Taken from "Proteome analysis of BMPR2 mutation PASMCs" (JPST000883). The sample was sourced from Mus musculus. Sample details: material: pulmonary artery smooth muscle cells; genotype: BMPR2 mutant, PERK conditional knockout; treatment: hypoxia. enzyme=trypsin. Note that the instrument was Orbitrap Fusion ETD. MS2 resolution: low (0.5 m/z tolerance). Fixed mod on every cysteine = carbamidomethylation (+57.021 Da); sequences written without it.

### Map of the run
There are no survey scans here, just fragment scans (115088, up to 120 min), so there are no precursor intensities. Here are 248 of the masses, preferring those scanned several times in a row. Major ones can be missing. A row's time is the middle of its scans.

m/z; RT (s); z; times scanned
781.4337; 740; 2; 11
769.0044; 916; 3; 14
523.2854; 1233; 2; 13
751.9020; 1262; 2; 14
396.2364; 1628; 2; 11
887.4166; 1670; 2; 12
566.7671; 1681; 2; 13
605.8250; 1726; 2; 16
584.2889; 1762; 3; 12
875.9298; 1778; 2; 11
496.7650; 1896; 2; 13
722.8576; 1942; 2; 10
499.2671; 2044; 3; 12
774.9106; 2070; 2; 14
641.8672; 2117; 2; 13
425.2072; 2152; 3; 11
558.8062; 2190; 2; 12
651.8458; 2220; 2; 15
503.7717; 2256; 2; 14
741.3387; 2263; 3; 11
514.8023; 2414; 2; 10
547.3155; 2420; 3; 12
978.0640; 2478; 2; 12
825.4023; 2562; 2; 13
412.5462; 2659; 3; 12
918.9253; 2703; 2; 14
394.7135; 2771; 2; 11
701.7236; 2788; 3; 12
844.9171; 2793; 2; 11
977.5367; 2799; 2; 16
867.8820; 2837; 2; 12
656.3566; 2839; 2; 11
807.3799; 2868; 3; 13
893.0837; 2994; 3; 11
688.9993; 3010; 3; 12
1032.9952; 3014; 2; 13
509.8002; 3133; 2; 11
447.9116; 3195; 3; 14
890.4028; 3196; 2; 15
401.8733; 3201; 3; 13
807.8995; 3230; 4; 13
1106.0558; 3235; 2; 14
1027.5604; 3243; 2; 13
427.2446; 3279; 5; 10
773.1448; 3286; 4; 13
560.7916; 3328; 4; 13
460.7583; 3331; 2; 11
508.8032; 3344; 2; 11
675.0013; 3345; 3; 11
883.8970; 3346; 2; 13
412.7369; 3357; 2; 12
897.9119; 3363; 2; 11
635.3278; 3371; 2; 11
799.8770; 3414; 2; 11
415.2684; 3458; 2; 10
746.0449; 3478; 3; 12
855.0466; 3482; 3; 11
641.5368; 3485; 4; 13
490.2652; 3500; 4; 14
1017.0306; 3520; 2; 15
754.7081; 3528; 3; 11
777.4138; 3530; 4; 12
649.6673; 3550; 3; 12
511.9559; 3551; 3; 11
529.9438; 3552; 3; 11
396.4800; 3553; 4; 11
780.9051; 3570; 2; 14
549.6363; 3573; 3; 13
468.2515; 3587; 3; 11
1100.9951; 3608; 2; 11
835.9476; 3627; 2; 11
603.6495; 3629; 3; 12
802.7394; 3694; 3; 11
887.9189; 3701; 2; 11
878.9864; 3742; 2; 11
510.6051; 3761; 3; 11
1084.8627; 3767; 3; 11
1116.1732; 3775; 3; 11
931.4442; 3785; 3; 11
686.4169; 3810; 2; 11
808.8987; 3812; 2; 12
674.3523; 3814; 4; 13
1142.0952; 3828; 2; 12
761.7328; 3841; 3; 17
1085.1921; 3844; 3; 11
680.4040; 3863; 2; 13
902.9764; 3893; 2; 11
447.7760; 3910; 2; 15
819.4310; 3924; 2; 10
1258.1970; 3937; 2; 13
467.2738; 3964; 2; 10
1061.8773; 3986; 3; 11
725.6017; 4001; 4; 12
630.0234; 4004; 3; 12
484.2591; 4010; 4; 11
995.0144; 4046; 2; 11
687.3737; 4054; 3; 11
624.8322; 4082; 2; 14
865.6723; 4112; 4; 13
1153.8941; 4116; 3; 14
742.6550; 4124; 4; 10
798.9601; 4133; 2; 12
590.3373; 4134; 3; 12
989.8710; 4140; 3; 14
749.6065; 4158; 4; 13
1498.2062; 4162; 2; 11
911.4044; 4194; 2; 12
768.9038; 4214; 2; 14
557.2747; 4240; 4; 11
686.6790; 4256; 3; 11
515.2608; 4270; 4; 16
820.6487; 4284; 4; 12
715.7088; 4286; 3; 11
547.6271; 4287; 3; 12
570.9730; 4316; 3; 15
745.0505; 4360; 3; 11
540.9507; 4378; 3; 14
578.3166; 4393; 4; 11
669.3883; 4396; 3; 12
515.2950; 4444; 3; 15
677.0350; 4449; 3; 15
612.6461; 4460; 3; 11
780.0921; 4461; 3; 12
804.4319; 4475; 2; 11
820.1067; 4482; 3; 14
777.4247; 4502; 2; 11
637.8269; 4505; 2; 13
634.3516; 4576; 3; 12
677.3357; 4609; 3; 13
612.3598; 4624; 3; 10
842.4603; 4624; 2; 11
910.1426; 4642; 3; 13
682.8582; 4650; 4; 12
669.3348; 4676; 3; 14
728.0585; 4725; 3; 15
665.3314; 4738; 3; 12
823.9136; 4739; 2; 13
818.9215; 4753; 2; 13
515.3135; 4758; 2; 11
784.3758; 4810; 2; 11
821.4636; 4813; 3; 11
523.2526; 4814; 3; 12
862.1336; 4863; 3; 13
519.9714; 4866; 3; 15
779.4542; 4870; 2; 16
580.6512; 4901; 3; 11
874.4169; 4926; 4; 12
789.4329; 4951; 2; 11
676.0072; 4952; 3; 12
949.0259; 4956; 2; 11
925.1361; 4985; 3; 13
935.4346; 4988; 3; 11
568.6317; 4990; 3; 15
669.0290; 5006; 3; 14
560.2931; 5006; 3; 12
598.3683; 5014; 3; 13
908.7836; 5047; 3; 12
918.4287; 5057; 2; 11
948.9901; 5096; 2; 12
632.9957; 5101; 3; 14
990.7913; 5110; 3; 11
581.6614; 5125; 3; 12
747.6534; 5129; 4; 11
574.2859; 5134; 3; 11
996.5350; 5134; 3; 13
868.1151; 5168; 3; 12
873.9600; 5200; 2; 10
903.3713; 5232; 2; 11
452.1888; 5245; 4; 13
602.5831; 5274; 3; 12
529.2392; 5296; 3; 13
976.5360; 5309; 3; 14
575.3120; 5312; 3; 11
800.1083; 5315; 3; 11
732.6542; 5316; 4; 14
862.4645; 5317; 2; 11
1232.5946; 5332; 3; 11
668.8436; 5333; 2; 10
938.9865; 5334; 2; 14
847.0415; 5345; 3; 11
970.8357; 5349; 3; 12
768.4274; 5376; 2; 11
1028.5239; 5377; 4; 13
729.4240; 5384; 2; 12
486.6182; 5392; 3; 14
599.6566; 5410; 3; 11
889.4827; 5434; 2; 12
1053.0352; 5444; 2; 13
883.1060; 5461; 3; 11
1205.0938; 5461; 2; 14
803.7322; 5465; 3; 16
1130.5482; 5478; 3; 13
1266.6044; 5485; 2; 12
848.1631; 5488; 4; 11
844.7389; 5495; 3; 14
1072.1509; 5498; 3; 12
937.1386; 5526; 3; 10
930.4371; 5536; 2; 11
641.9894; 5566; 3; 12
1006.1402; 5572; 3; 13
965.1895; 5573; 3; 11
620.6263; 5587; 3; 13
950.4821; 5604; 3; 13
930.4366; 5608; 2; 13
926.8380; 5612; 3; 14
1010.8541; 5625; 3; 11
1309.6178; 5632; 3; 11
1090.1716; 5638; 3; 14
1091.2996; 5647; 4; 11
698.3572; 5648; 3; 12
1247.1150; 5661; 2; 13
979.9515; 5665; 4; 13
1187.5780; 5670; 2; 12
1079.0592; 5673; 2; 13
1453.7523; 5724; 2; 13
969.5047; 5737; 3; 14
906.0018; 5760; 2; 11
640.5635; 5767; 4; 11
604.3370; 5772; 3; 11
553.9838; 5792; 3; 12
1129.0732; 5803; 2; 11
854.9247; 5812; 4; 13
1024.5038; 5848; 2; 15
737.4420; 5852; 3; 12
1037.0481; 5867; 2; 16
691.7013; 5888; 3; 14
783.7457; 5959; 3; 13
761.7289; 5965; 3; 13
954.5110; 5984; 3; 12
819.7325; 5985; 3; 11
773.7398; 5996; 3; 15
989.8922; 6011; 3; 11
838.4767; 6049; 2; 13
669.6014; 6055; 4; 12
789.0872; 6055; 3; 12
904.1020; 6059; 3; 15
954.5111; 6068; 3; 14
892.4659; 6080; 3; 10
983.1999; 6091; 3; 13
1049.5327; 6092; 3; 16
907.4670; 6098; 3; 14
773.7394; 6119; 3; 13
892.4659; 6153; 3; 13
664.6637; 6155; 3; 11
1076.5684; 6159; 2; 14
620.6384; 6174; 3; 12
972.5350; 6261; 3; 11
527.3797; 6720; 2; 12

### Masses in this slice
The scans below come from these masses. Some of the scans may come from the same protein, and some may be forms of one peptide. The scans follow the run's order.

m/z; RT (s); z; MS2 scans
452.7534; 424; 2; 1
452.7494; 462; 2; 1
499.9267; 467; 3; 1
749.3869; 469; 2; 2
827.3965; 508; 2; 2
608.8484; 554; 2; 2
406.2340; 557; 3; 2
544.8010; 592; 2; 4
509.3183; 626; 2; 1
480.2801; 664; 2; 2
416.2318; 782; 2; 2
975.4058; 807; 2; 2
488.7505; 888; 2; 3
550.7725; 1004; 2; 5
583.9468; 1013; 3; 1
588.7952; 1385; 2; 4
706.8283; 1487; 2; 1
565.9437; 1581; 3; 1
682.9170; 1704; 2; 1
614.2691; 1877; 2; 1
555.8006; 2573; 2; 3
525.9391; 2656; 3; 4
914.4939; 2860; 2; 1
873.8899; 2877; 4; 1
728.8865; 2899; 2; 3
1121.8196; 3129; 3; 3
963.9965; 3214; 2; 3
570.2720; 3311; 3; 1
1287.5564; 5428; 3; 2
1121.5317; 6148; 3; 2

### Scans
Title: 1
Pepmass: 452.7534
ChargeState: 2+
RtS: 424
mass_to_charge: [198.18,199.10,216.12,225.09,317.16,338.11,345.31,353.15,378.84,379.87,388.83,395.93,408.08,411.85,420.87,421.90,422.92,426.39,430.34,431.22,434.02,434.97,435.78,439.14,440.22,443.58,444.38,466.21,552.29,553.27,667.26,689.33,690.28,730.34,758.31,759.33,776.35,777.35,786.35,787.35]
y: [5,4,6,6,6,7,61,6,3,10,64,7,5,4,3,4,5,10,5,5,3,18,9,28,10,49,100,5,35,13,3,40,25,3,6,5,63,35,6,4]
Sequence: KSHITYR [99%]
From: Stromelysin-1 (Mmp3, P28862) (or a close relative)
Fragment ions: y2 at 338.11; y3 at 439.14; y4 at 552.29; y5 at 689.33; y5^2 at 345.31; y6 at 776.35; y6^2 at 388.83; b2 at 216.12; b3 at 353.15; b4 at 466.21; b6 at 730.34; y6-18 at 758.31; y6-18^2 at 379.87; b2-18 at 198.18; parent-18^2 at 443.58; y3 isotope at 440.22; y4 isotope at 553.27; y6 isotope at 777.35

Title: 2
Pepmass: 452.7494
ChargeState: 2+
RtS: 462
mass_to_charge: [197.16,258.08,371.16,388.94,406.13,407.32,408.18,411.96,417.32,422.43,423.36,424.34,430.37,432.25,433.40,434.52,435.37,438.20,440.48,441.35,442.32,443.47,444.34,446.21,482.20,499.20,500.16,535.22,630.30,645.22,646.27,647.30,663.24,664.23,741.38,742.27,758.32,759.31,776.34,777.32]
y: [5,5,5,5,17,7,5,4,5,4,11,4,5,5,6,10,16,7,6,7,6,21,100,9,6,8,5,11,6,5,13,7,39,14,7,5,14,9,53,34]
Sequence: KIQEMQK [99%]
From: Stromelysin-1 (Mmp3, P28862) (or a close relative)
Fragment ions: y3 at 406.13; y4 at 535.22; y5 at 663.24; y6 at 776.34; b4 at 499.20; b5 at 630.30; b6 at 758.32; y2-17 at 258.08; y5-18 at 645.22; y5-17 at 646.27; b4-17 at 482.20; b6-17 at 741.38; parent-18^2 at 443.47; y5-17 isotope at 647.30; y5 isotope at 664.23; y6 isotope at 777.32

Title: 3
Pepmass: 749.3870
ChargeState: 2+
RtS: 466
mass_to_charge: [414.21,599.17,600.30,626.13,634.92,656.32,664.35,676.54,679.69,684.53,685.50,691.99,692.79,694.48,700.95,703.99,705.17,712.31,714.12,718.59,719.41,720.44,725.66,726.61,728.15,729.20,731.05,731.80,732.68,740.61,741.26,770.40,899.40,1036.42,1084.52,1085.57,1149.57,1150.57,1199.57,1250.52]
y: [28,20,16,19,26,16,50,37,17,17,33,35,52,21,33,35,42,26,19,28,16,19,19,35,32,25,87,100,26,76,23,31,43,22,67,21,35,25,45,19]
Sequence: LGKDGQENGHITTK [99%]
From: Cation-independent mannose-6-phosphate receptor (Igf2r, Q07113)
Fragment ions: y6 at 656.32; y7 at 770.40; y8 at 899.40; y10 at 1084.52; y11 at 1199.57; y12^2 at 664.35; y13^2 at 692.79; b4 at 414.21; b10 at 1036.42; b11 at 1149.57; b12 at 1250.52; b13^2 at 676.54; b6 or y5 at 599.17; parent-18^2 at 740.61; y10 isotope at 1085.57; b11 isotope at 1150.57

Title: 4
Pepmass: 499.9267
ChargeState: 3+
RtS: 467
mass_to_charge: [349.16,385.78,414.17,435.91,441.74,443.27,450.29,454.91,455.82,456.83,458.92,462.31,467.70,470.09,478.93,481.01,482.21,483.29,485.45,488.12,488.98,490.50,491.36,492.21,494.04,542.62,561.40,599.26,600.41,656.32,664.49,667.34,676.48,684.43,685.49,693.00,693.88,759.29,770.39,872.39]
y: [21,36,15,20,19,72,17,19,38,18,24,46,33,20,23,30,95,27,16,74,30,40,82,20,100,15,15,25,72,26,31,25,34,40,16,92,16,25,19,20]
Same neutral mass as scan 3, in a different charge state and at about the same time. The peaks in common include scan 3's b4, b13^2, y6, y7, y12^2 and y13^2.
Sequence: LGKDGQENGHITTK [99%]
From: Cation-independent mannose-6-phosphate receptor (Igf2r, Q07113)
Fragment ions: y3 at 349.16; y4 at 462.31; y6 at 656.32; y7 at 770.39; y7^2 at 385.78; y10^2 at 542.62; y11^2 at 600.41; y12^2 at 664.49; y13^2 at 693.00; b4 at 414.17; b13^2 at 676.48; b13-18^2 at 667.34; y8^2 or b9^2 at 450.29; y5 or b6 at 599.26; parent-18^3 at 494.04

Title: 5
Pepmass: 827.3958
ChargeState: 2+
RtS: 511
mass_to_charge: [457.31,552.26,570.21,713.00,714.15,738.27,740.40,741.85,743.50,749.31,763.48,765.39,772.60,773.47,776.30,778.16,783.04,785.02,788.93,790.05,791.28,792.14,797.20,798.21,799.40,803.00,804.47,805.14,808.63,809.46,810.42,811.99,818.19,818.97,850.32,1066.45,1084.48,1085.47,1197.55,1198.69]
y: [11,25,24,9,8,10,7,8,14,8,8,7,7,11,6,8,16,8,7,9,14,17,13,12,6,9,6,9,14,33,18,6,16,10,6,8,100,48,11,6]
Sequence: APCKIPHTQGQCEK [90%]
From: Tumor necrosis factor receptor superfamily member 23 (Tnfrsf23, Q9ER63)
Fragment ions: y6 at 749.31; y7 at 850.32; y9 at 1084.48; y10 at 1197.55; y12^2 at 743.50; y13^2 at 792.14; b4 at 457.31; b5 at 570.21; b7 at 804.47; y9-18 at 1066.45; y13-18^2 at 783.04; b5-18 at 552.26; a7 at 776.30; parent-18^2 at 818.19; y9 isotope at 1085.47; y10 isotope at 1198.69

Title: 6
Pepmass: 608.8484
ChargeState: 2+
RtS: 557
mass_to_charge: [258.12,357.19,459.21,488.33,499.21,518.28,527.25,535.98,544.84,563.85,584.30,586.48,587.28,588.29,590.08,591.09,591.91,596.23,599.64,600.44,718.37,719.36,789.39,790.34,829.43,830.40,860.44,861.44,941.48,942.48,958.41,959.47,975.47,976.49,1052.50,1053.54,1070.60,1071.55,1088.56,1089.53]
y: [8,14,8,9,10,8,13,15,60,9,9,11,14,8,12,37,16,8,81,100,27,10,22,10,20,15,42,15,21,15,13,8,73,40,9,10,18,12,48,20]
Sequence: KIDAAISNKEK [99%]
From: Stromelysin-1 (Mmp3, P28862)
Fragment ions: y4 at 518.28; y6 at 718.37; y7 at 789.39; y8 at 860.44; y9 at 975.47; y9^2 at 488.33; y10 at 1088.56; y10^2 at 544.84; b3 at 357.19; b5 at 499.21; b9 at 941.48; b10 at 1070.60; y2-18 at 258.12; y5-18 at 587.28; y9-17 at 958.41; b10-18 at 1052.50; b10-17 at 1053.54; a6 at 584.30; b10^2 or y10-18^2 at 535.98; parent-18^2 at 599.64; y6 isotope at 719.36; y7 isotope at 790.34; y8 isotope at 861.44; b9 isotope at 942.48; y9-17 isotope at 959.47; y9 isotope at 976.49; y10 isotope at 1089.53

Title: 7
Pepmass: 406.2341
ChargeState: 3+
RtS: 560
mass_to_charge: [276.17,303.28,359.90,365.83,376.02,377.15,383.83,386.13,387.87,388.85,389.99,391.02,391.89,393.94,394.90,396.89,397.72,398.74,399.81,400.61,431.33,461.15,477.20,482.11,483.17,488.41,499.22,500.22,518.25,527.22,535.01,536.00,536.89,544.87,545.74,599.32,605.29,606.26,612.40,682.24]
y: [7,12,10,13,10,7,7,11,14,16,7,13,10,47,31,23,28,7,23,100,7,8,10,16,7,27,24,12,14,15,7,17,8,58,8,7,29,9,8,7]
The same neutral mass as scan 6, in a different charge state and at about the same time. The peaks in common include that scan's b5, y4, y9^2 and y10^2.
Sequence: KIDAAISNKEK [99%]
From: Stromelysin-1 (Mmp3, P28862)
Fragment ions: y2 at 276.17; y4 at 518.25; y5 at 605.29; y5^2 at 303.28; y6^2 at 359.90; y9^2 at 488.41; y10^2 at 544.87; b5 at 499.22; b6 at 612.40; b10^2 or y10-18^2 at 536.00; parent-18^3 at 400.61; y5 isotope at 606.26

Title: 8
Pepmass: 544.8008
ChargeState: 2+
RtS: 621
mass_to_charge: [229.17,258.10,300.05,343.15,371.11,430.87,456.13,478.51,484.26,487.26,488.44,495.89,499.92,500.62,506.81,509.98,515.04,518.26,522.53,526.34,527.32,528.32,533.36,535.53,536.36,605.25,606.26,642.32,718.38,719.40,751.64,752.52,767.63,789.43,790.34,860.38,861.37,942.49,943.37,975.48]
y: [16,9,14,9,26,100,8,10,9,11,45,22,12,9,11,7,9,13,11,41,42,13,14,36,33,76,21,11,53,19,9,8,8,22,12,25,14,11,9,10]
Compared with scan 7, the neutral mass is about 128.09 Da lighter. Shared peaks include scan 7's y4, y5 and y9^2. Shifted by that mass: scan 7's b5 to 371.11 (b4 here), b6 to 484.26 (b5 here).
Sequence: IDAAISNKEK [99%]
From: Stromelysin-1 (Mmp3, P28862)
Fragment ions: y4 at 518.26; y5 at 605.25; y6 at 718.38; y7 at 789.43; y8 at 860.38; y8^2 at 430.87; y9 at 975.48; y9^2 at 488.44; b2 at 229.17; b3 at 300.05; b4 at 371.11; b5 at 484.26; b9 at 942.49; y2-18 at 258.10; a4 at 343.15; a5 at 456.13; parent-18^2 at 535.53; y5 isotope at 606.26; y6 isotope at 719.40; y7 isotope at 790.34; y8 isotope at 861.37

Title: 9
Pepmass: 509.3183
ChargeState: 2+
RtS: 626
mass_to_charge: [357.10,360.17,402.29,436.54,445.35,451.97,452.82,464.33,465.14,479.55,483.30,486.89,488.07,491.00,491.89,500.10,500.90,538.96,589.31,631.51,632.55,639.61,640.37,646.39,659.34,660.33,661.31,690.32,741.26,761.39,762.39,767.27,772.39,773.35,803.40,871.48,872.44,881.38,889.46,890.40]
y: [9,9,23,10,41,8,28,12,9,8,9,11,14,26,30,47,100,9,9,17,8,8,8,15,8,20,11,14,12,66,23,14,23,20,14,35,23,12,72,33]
Sequence: KKDSSLIVK [99%]
From: Stromelysin-1 (Mmp3, P28862)
Fragment ions: y6 at 646.39; y7 at 761.39; y8 at 889.46; y8^2 at 445.35; b6 at 659.34; b7 at 772.39; b8 at 871.48; parent-18^2 at 500.10; y7 isotope at 762.39; y8 isotope at 890.40

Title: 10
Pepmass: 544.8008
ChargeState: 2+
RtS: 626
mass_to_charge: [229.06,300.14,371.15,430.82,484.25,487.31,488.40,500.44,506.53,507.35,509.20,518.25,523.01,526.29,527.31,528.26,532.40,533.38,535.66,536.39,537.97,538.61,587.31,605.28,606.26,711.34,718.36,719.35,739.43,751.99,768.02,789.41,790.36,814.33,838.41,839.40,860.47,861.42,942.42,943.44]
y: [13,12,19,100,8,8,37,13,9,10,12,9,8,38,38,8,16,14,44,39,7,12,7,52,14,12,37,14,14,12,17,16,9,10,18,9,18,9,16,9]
The same precursor as scan 8 and at about the same time. Shared peaks include scan 8's b9, y4, y5, y6, y7, y8, y8^2 and y9^2.
Sequence: IDAAISNKEK [99%]
From: Stromelysin-1 (Mmp3, P28862)
Fragment ions: y4 at 518.25; y5 at 605.28; y6 at 718.36; y7 at 789.41; y8 at 860.47; y8^2 at 430.82; y9^2 at 488.40; b2 at 229.06; b3 at 300.14; b4 at 371.15; b5 at 484.25; b9 at 942.42; y5-18 at 587.31; parent-18^2 at 535.66; y5 isotope at 606.26; y6 isotope at 719.35; y7 isotope at 790.36; y8 isotope at 861.42; b9 isotope at 943.44

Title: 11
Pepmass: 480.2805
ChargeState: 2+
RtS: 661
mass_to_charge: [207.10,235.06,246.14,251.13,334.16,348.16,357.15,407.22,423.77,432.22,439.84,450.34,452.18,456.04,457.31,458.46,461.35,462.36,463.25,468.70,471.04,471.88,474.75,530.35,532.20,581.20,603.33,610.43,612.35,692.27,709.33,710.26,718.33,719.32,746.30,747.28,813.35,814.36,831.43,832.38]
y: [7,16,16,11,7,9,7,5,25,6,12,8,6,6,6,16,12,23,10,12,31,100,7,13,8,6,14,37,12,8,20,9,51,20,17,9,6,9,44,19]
Compared with scan 6, the neutral mass is about 257.14 Da lighter. The peaks in common include that scan's b3. Moved by the same mass: scan 6's y6 to 461.35 (y4 here), y7 to 532.20 (y5 here), y8 to 603.33 (y6 here), y9 to 718.33 (y7 here), y10 to 831.43 (y8 here).
Sequence: KIDAAISNK [99%]
From: Stromelysin-1 (Mmp3, P28862)
Fragment ions: y3 at 348.16; y4 at 461.35; y5 at 532.20; y6 at 603.33; y7 at 718.33; y8 at 831.43; b3 at 357.15; b6 at 612.35; y8-17 at 814.36; parent-18^2 at 471.04; y7 isotope at 719.32; y8 isotope at 832.38

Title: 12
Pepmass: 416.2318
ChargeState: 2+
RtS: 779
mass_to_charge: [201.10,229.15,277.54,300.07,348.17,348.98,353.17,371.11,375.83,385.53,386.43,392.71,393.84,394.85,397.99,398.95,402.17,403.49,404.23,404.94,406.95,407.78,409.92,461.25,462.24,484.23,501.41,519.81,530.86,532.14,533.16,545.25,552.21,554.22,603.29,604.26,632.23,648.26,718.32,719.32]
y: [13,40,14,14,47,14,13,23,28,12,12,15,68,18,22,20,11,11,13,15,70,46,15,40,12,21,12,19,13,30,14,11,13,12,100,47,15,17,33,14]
Against scan 11, this peptide measures about 128.10 Da lighter. The peaks in common include scan 11's y3, y4, y5, y6 and y7. Moved by the same mass: that scan's b3 to 229.15 (b2 here), b6 to 484.23 (b5 here).
Sequence: IDAAISNK [99%]
From: Stromelysin-1 (Mmp3, P28862)
Fragment ions: y3 at 348.17; y4 at 461.25; y5 at 532.14; y6 at 603.29; y7 at 718.32; b2 at 229.15; b3 at 300.07; b4 at 371.11; b5 at 484.23; b4-18 at 353.17; a2 at 201.10; parent-18^2 at 406.95; y4 isotope at 462.24; y5 isotope at 533.16; y6 isotope at 604.26; y7 isotope at 719.32

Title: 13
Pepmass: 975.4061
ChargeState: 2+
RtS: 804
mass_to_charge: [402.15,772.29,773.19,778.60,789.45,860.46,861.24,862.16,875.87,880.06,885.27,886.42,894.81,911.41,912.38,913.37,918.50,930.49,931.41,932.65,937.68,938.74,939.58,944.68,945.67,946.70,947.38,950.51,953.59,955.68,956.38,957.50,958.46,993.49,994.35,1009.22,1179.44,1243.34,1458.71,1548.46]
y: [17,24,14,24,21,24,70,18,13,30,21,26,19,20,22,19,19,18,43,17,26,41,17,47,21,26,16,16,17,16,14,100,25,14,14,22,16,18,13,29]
Sequence: FNTESQGCNHEEDAGVR [90%]
From: Lysyl oxidase homolog 2 (Loxl2, P58022)
Fragment ions: y4 at 402.15; y8 at 912.38; y11 at 1243.34; y13 at 1458.71; b13 at 1548.46

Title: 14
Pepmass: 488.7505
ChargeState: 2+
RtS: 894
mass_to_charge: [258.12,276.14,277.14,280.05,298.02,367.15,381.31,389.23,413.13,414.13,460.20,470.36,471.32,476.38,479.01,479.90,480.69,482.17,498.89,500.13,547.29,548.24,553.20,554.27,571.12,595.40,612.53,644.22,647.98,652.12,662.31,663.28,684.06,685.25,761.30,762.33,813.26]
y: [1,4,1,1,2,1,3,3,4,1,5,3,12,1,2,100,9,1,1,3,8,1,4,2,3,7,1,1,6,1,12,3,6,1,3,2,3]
Sequence: QSVDSAIEK [99%]
From: Stromelysin-1 (Mmp3, P28862) (or a close relative)
Fragment ions: y2 at 276.14; y3 at 389.23; y4 at 460.20; y5 at 547.29; y6 at 662.31; y7 at 761.30; y7^2 at 381.31; b4-17 at 413.13; b5-17 at 500.13; b6-17 at 571.12; b8-17 at 813.26; parent-18^2 at 479.90; b4-17 isotope at 414.13; y5 isotope at 548.24; y6 isotope at 663.28; y7 isotope at 762.33

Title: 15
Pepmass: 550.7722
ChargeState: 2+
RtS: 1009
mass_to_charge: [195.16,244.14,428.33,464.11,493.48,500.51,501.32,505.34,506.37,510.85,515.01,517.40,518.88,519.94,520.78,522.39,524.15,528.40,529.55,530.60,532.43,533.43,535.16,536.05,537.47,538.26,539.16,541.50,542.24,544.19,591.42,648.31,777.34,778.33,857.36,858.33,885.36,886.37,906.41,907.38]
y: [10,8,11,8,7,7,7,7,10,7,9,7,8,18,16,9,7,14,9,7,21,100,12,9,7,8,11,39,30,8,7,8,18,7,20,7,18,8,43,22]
Sequence: GHEELAGYPK [99%]
From: Stromelysin-1 (Mmp3, P28862)
Fragment ions: y2 at 244.14; y4 at 464.11; y5 at 535.16; y6 at 648.31; y7 at 777.34; y8 at 906.41; y9^2 at 522.39; b2 at 195.16; b8 at 857.36; a5 at 538.26; parent-18^2 at 541.50; y7 isotope at 778.33; b8 isotope at 858.33; y8 isotope at 907.38

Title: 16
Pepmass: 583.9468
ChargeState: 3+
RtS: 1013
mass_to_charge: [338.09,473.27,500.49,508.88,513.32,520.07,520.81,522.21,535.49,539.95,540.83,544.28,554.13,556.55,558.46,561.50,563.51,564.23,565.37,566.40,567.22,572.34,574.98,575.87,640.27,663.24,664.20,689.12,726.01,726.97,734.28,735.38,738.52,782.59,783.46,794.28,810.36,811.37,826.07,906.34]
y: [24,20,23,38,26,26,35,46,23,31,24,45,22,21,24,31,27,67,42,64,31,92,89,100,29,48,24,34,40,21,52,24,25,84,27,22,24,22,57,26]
Sequence: VSLCNNKEAAVCQEK [99%]
From: Cation-independent mannose-6-phosphate receptor (Igf2r, Q07113)
Fragment ions: y4 at 564.23; y5 at 663.24; y6 at 734.28; y12^2 at 726.01; y13^2 at 782.59; y13^3 at 522.21; y14^2 at 826.07; b8^2 at 473.27; b9^2 at 508.88; b10^2 at 544.28; y5 isotope at 664.20; y6 isotope at 735.38

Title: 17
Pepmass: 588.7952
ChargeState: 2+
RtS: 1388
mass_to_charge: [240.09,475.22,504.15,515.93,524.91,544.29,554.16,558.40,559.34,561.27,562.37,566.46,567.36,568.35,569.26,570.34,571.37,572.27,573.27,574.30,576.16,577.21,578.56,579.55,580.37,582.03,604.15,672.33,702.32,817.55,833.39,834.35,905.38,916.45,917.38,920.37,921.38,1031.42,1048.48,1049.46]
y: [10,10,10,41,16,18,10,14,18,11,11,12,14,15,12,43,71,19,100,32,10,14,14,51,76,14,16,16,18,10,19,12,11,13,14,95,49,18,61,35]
Sequence: KQSMEPGFPR [99%]
From: Stromelysin-1 (Mmp3, P28862)
Fragment ions: y5 at 573.27; y6 at 702.32; y7 at 833.39; y8 at 920.37; y9 at 1048.48; y9^2 at 524.91; b4 at 475.22; b5 at 604.15; b8 at 905.38; y9-17 at 1031.42; b2-17 at 240.09; parent-18^2 at 579.55; y5 isotope at 574.30; y7 isotope at 834.35; y8 isotope at 921.38; y9 isotope at 1049.46

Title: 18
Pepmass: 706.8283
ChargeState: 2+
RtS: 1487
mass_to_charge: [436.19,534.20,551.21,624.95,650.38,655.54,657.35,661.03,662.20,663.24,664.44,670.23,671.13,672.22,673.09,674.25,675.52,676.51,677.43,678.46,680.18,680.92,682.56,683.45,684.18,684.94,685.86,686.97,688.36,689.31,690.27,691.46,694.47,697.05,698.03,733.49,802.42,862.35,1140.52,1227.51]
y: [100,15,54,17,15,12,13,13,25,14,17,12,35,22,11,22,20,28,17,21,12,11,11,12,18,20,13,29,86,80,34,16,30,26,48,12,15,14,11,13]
Sequence: GKSYDECVLEGR [99%]
From: Cation-independent mannose-6-phosphate receptor (Igf2r, Q07113)
Fragment ions: y6 at 733.49; y7 at 862.35; y9 at 1140.52; y10 at 1227.51; y11^2 at 678.46; b4 at 436.19; b5 at 551.21; b6 at 680.18; b5-17 at 534.20; b6-18 at 662.20; parent-18^2 at 698.03

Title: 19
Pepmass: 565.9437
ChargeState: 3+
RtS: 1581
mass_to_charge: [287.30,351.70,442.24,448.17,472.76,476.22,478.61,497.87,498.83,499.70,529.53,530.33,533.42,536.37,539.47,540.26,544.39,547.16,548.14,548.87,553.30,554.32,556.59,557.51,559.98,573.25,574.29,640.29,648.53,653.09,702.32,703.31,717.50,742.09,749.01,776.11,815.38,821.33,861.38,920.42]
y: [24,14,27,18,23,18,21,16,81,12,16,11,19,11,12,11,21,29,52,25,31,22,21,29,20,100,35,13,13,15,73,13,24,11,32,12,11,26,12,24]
Against scan 17, the neutral mass is about 519.23 Da heavier. Recurring here: scan 17's y5, y6 and y8.
Sequence: FDEKKQSMEPGFPR [99%]
From: Stromelysin-1 (Mmp3, P28862)
Fragment ions: y4 at 476.22; y5 at 573.25; y5^2 at 287.30; y6 at 702.32; y6^2 at 351.70; y8 at 920.42; y11^2 at 653.09; y12^2 at 717.50; b8^2 at 497.87; b9-18^2 at 553.30; parent-18^3 at 559.98; y5 isotope at 574.29; y6 isotope at 703.31

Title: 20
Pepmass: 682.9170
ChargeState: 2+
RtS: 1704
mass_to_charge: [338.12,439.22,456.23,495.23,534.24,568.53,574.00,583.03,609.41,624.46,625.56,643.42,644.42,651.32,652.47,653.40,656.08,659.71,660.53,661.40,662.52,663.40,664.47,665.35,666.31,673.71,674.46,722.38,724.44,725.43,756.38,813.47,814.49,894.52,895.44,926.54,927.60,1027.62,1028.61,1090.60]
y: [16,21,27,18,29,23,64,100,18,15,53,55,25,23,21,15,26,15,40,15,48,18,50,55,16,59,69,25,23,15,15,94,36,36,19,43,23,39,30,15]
Sequence: SIHTLGLPATVKK [99%]
From: Stromelysin-1 (Mmp3, P28862)
Fragment ions: y6 at 643.42; y7 at 756.38; y8 at 813.47; y9 at 926.54; y10 at 1027.62; y11^2 at 583.03; b3 at 338.12; b4 at 439.22; b6 at 609.41; b7 at 722.38; b11 at 1090.60; b5-18 at 534.24; parent-18^2 at 673.71; y6 isotope at 644.42; y8 isotope at 814.49; y9 isotope at 927.60; y10 isotope at 1028.61

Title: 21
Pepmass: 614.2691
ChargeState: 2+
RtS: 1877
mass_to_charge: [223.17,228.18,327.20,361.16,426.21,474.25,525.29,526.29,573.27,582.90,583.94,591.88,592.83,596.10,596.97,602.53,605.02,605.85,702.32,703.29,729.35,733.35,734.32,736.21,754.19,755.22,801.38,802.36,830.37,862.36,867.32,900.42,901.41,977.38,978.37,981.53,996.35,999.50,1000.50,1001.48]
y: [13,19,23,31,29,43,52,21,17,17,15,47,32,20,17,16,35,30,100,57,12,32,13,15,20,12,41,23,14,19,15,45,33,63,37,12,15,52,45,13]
Sequence: SYDECVLEGR [99%]
From: Cation-independent mannose-6-phosphate receptor (Igf2r, Q07113)
Fragment ions: y3 at 361.16; y4 at 474.25; y5 at 573.27; y6 at 733.35; y7 at 862.36; y8 at 977.38; b6 at 754.19; b7 at 867.32; b8 at 996.35; b6-18 at 736.21; a2 at 223.17; parent-18^2 at 605.02; y6 isotope at 734.32; b6 isotope at 755.22; y8 isotope at 978.37

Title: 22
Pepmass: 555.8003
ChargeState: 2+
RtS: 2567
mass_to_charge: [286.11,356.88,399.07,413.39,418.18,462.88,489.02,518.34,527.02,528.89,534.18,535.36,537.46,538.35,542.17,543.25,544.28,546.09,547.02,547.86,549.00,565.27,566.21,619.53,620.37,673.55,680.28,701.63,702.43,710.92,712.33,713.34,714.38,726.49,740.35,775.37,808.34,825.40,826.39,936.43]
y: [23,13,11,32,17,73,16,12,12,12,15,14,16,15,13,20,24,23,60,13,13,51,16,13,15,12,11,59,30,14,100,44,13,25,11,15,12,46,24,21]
Sequence: GEVLFFKDR [98%]
From: Stromelysin-1 (Mmp3, P28862) (or a close relative)
Fragment ions: y3 at 418.18; y4 at 565.27; y5 at 712.33; y5^2 at 356.88; y6 at 825.40; y6^2 at 413.39; y7^2 at 462.88; b3 at 286.11; b4 at 399.07; b8 at 936.43; parent-18^2 at 547.02; y4 isotope at 566.21; y5 isotope at 713.34; y6 isotope at 826.39

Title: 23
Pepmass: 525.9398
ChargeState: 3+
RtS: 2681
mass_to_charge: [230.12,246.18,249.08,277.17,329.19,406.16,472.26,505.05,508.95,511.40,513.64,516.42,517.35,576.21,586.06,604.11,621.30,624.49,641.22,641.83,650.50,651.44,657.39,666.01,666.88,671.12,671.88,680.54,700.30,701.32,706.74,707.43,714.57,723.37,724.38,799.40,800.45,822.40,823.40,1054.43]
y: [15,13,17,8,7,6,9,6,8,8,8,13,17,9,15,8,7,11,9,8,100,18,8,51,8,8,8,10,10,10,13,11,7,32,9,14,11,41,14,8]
Sequence: YLENYYGLAKDVK [90%]
From: Stromelysin-1 (Mmp3, P28862)
Fragment ions: y2 at 246.18; y10^2 at 586.06; y11^2 at 650.50; b2 at 277.17; b3 at 406.16; b8^2 at 508.95; b11^2 at 666.01; y4-17 at 472.26; a2 at 249.08

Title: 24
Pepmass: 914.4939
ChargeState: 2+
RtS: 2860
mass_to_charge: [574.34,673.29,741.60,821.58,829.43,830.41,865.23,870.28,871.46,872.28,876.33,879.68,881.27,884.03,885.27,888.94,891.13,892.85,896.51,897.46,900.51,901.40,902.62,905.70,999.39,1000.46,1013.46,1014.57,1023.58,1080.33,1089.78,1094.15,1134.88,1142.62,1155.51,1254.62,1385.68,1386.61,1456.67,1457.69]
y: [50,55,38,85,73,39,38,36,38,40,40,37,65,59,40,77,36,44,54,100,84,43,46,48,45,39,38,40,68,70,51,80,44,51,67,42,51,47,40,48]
Sequence: SVGKANEELAGVVAEVQK [99%]
From: Arginase-1 (Arg1, Q61176)
Fragment ions: y5 at 574.34; y6 at 673.29; y8 at 829.43; y9 at 900.51; y10 at 1013.46; y11 at 1142.62; y13 at 1385.68; y14 at 1456.67; y16^2 at 821.58; b10 at 999.39; b12 at 1155.51; b13 at 1254.62; parent-18^2 at 905.70; y8 isotope at 830.41; y9 isotope at 901.40; y13 isotope at 1386.61

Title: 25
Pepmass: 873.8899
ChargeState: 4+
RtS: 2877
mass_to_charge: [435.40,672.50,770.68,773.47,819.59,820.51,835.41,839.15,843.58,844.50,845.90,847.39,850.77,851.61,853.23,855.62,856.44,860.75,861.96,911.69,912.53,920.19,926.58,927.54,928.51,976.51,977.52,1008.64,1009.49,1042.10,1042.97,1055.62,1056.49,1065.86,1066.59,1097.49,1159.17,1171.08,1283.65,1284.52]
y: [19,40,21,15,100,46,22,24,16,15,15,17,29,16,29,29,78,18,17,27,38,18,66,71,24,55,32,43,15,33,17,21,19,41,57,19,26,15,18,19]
Sequence: KIALESVGQPEEQMESGNCSGGDDDWTHLSSK as its M+1 isotope [60%]
From: Sequestosome-1 (Sqstm1, Q64337), if the peptide is right
Fragment ions: y6 at 672.50; y18^2 at 976.51; y19^2 at 1042.10; y23^2 at 1283.65; y23^3 at 856.44; b9 at 926.58; b15^2 at 835.41

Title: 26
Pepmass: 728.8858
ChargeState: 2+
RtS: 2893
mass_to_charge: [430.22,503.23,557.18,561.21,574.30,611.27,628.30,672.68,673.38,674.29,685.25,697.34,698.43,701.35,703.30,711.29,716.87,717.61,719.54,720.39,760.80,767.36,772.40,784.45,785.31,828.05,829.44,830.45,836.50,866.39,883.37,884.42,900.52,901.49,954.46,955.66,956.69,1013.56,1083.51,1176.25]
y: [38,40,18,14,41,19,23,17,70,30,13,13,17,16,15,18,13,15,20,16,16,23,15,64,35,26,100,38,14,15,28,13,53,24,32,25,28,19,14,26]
Against scan 24, the neutral mass is about 371.22 Da lighter. The peaks in common include that scan's y5, y6, y8, y9 and y10. Shifted by that mass: that scan's b10 to 628.30 (b6 here), b12 to 784.45 (b8 here), b13 to 883.37 (b9 here).
Sequence: ANEELAGVVAEVQK [99%]
From: Arginase-1 (Arg1, Q61176)
Fragment ions: y4 at 503.23; y5 at 574.30; y6 at 673.38; y7 at 772.40; y8 at 829.44; y9 at 900.52; y10 at 1013.56; b5 at 557.18; b6 at 628.30; b7 at 685.25; b8 at 784.45; b9 at 883.37; b10 at 954.46; b11 at 1083.51; b6-17 at 611.27; b8-17 at 767.36; b9-17 at 866.39; y6 isotope at 674.29; b8 isotope at 785.31; y8 isotope at 830.45; b9 isotope at 884.42; y9 isotope at 901.49

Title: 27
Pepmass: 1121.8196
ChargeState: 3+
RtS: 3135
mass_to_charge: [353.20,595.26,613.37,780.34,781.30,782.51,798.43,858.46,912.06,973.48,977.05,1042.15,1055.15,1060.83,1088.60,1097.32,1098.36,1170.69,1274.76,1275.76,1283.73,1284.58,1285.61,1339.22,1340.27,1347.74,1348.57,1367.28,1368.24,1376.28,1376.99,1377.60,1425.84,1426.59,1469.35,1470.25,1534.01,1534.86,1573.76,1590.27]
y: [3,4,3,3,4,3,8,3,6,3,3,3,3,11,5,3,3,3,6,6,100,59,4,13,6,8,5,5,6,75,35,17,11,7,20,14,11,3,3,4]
Sequence: IALESVGQPEEQMESGNCSGGDDDWTHLSSK [90%]
From: Sequestosome-1 (Sqstm1, Q64337)
Fragment ions: y7 at 858.46; y8 at 973.48; y9 at 1088.60; y19^2 at 1042.15; y21^2 at 1170.69; y23^2 at 1283.73; y24^2 at 1347.74; y25^2 at 1376.28; y26^2 at 1425.84; y27^2 at 1469.35; y28^2 at 1534.01; y29^2 at 1590.27; y29^3 at 1060.83; b6 at 613.37; b8 at 798.43; y25-18^2 at 1367.28; b6-18 at 595.26; b8-18 at 780.34

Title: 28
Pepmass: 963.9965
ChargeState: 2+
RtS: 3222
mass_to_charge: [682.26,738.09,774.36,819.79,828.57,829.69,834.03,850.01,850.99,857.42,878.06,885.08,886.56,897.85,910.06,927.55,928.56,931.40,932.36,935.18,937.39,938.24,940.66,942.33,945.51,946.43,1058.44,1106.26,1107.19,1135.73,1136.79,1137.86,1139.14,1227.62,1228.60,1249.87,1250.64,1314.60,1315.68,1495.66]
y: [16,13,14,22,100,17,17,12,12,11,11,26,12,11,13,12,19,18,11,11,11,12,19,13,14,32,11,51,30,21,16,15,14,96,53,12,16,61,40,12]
Sequence: ASLPMLSPTGSPQEVEVGK [90%]
From: C-type lectin domain family 2 member D (Clec2d, Q91V08)
Fragment ions: y12 at 1227.62; y13 at 1314.60; y16^2 at 828.57; y18^2 at 928.56; b15 at 1495.66; b7-18 at 682.26; b10-18 at 937.39; y17^2 or y8 at 885.08; y12 isotope at 1228.60; y13 isotope at 1315.68

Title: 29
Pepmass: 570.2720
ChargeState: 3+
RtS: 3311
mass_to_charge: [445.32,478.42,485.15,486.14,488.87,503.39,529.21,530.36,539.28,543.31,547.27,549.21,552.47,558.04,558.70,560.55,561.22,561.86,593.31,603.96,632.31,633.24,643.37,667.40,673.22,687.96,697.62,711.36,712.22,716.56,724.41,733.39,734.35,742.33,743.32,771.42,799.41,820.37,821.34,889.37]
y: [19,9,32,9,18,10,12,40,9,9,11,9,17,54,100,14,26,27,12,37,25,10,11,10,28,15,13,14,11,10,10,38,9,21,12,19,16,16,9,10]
Sequence: CGVPDVGGFSTFPGSPK [90%]
From: Stromelysin-1 (Mmp3, P28862) (or a close relative)
Fragment ions: y5 at 485.15; y6 at 632.31; y7 at 733.39; y8 at 820.37; b5 at 529.21; b8 at 742.33; b9 at 889.37; b9^2 at 445.32; b10^2 at 488.87; b11^2 at 539.28; b11-18^2 at 530.36; b12-18^2 at 603.96; y5 isotope at 486.14; y6 isotope at 633.24; y7 isotope at 734.35; b8 isotope at 743.32; y8 isotope at 821.34

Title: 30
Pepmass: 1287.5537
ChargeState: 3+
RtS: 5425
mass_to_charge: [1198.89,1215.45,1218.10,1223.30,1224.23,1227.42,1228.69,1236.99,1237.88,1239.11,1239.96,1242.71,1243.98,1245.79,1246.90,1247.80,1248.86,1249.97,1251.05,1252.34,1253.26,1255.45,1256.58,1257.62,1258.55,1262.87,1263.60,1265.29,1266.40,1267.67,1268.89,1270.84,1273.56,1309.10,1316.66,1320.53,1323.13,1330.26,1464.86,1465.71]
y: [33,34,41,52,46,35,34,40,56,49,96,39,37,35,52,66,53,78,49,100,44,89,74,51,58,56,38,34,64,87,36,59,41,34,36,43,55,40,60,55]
Sequence: no confident match

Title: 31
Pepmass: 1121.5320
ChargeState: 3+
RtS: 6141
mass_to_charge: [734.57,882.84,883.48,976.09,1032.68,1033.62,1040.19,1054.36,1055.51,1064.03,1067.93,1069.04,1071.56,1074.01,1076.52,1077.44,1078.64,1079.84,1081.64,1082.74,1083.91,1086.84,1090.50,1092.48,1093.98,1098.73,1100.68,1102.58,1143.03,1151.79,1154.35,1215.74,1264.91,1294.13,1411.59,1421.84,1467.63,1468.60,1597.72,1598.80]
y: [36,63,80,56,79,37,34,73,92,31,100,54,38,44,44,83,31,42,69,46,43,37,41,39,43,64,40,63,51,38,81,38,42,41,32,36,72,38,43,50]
Sequence: TPEPEFYLISSFWPSLPSNMDAAYEVTNR as its M+1 isotope [60%]
From: Stromelysin-1 (Mmp3, P28862), if the peptide is right
Fragment ions: y13 at 1467.63; y16^2 at 882.84; y17^2 at 976.09; b9 at 1090.50; b12 at 1411.59; b13 at 1597.72; b18^2 at 1040.19; y13 isotope at 1468.60; b13 isotope at 1598.80

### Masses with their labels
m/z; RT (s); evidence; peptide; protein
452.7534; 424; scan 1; KSHITYR; Mmp3 (or a close relative)
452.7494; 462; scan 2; KIQEMQK; Mmp3 (or a close relative)
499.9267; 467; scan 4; LGKDGQENGHITTK; Igf2r
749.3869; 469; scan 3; LGKDGQENGHITTK; Igf2r
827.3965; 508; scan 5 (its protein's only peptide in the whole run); APCKIPHTQGQCEK; Tnfrsf23 (rests on one peptide)
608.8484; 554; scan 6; KIDAAISNKEK; Mmp3
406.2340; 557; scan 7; KIDAAISNKEK; Mmp3
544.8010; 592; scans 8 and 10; IDAAISNKEK; Mmp3
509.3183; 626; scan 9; KKDSSLIVK; Mmp3
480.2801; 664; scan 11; KIDAAISNK; Mmp3
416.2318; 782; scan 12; IDAAISNK; Mmp3
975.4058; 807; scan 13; FNTESQGCNHEEDAGVR; Loxl2
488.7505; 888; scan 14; QSVDSAIEK; Mmp3 (or a close relative)
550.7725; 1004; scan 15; GHEELAGYPK; Mmp3
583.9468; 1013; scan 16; VSLCNNKEAAVCQEK; Igf2r
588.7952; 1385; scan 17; KQSMEPGFPR; Mmp3
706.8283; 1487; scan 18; GKSYDECVLEGR; Igf2r
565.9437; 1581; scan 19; FDEKKQSMEPGFPR; Mmp3
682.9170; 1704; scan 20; SIHTLGLPATVKK; Mmp3
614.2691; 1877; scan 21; SYDECVLEGR; Igf2r
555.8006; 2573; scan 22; GEVLFFKDR; Mmp3 (or a close relative)
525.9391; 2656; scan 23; YLENYYGLAKDVK; Mmp3
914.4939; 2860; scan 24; SVGKANEELAGVVAEVQK; Arg1
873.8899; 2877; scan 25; KIALESVGQPEEQMESGNCSGGDDDWTHLSSK as its M+1 isotope (uncertain); Sqstm1, if the peptide is right
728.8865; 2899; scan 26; ANEELAGVVAEVQK; Arg1
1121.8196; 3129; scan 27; IALESVGQPEEQMESGNCSGGDDDWTHLSSK; Sqstm1
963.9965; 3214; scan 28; ASLPMLSPTGSPQEVEVGK; Clec2d
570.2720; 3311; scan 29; CGVPDVGGFSTFPGSPK; Mmp3 (or a close relative)
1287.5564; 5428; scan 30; unknown; -
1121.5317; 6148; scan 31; TPEPEFYLISSFWPSLPSNMDAAYEVTNR as its M+1 isotope (uncertain); Mmp3, if the peptide is right

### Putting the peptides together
- Scans 1, 2, 6, 7, 8, 9, 10, 11, 12, 14, 15, 17, 19, 20, 22, 23 and 29: 15 peptides of Stromelysin-1 (Mmp3, P28862). These scans cover residues 37-49, 54-69, 92-108, 111-117, 128-136, 304-312, 365-397 and 411-424 of its 477 residues. 5 of the peptides could also come from a close relative. Scan 31 may belong here too.
- Scans 3, 4, 16, 18 and 21: 4 peptides of Cation-independent mannose-6-phosphate receptor (Igf2r, Q07113). These scans cover residues 366-380, 1904-1915 and 2371-2384 of its 2483 residues.
- Scans 24 and 26: 2 peptides of Arginase-1 (Arg1, Q61176). These scans cover residues 72-89 of its 323 residues.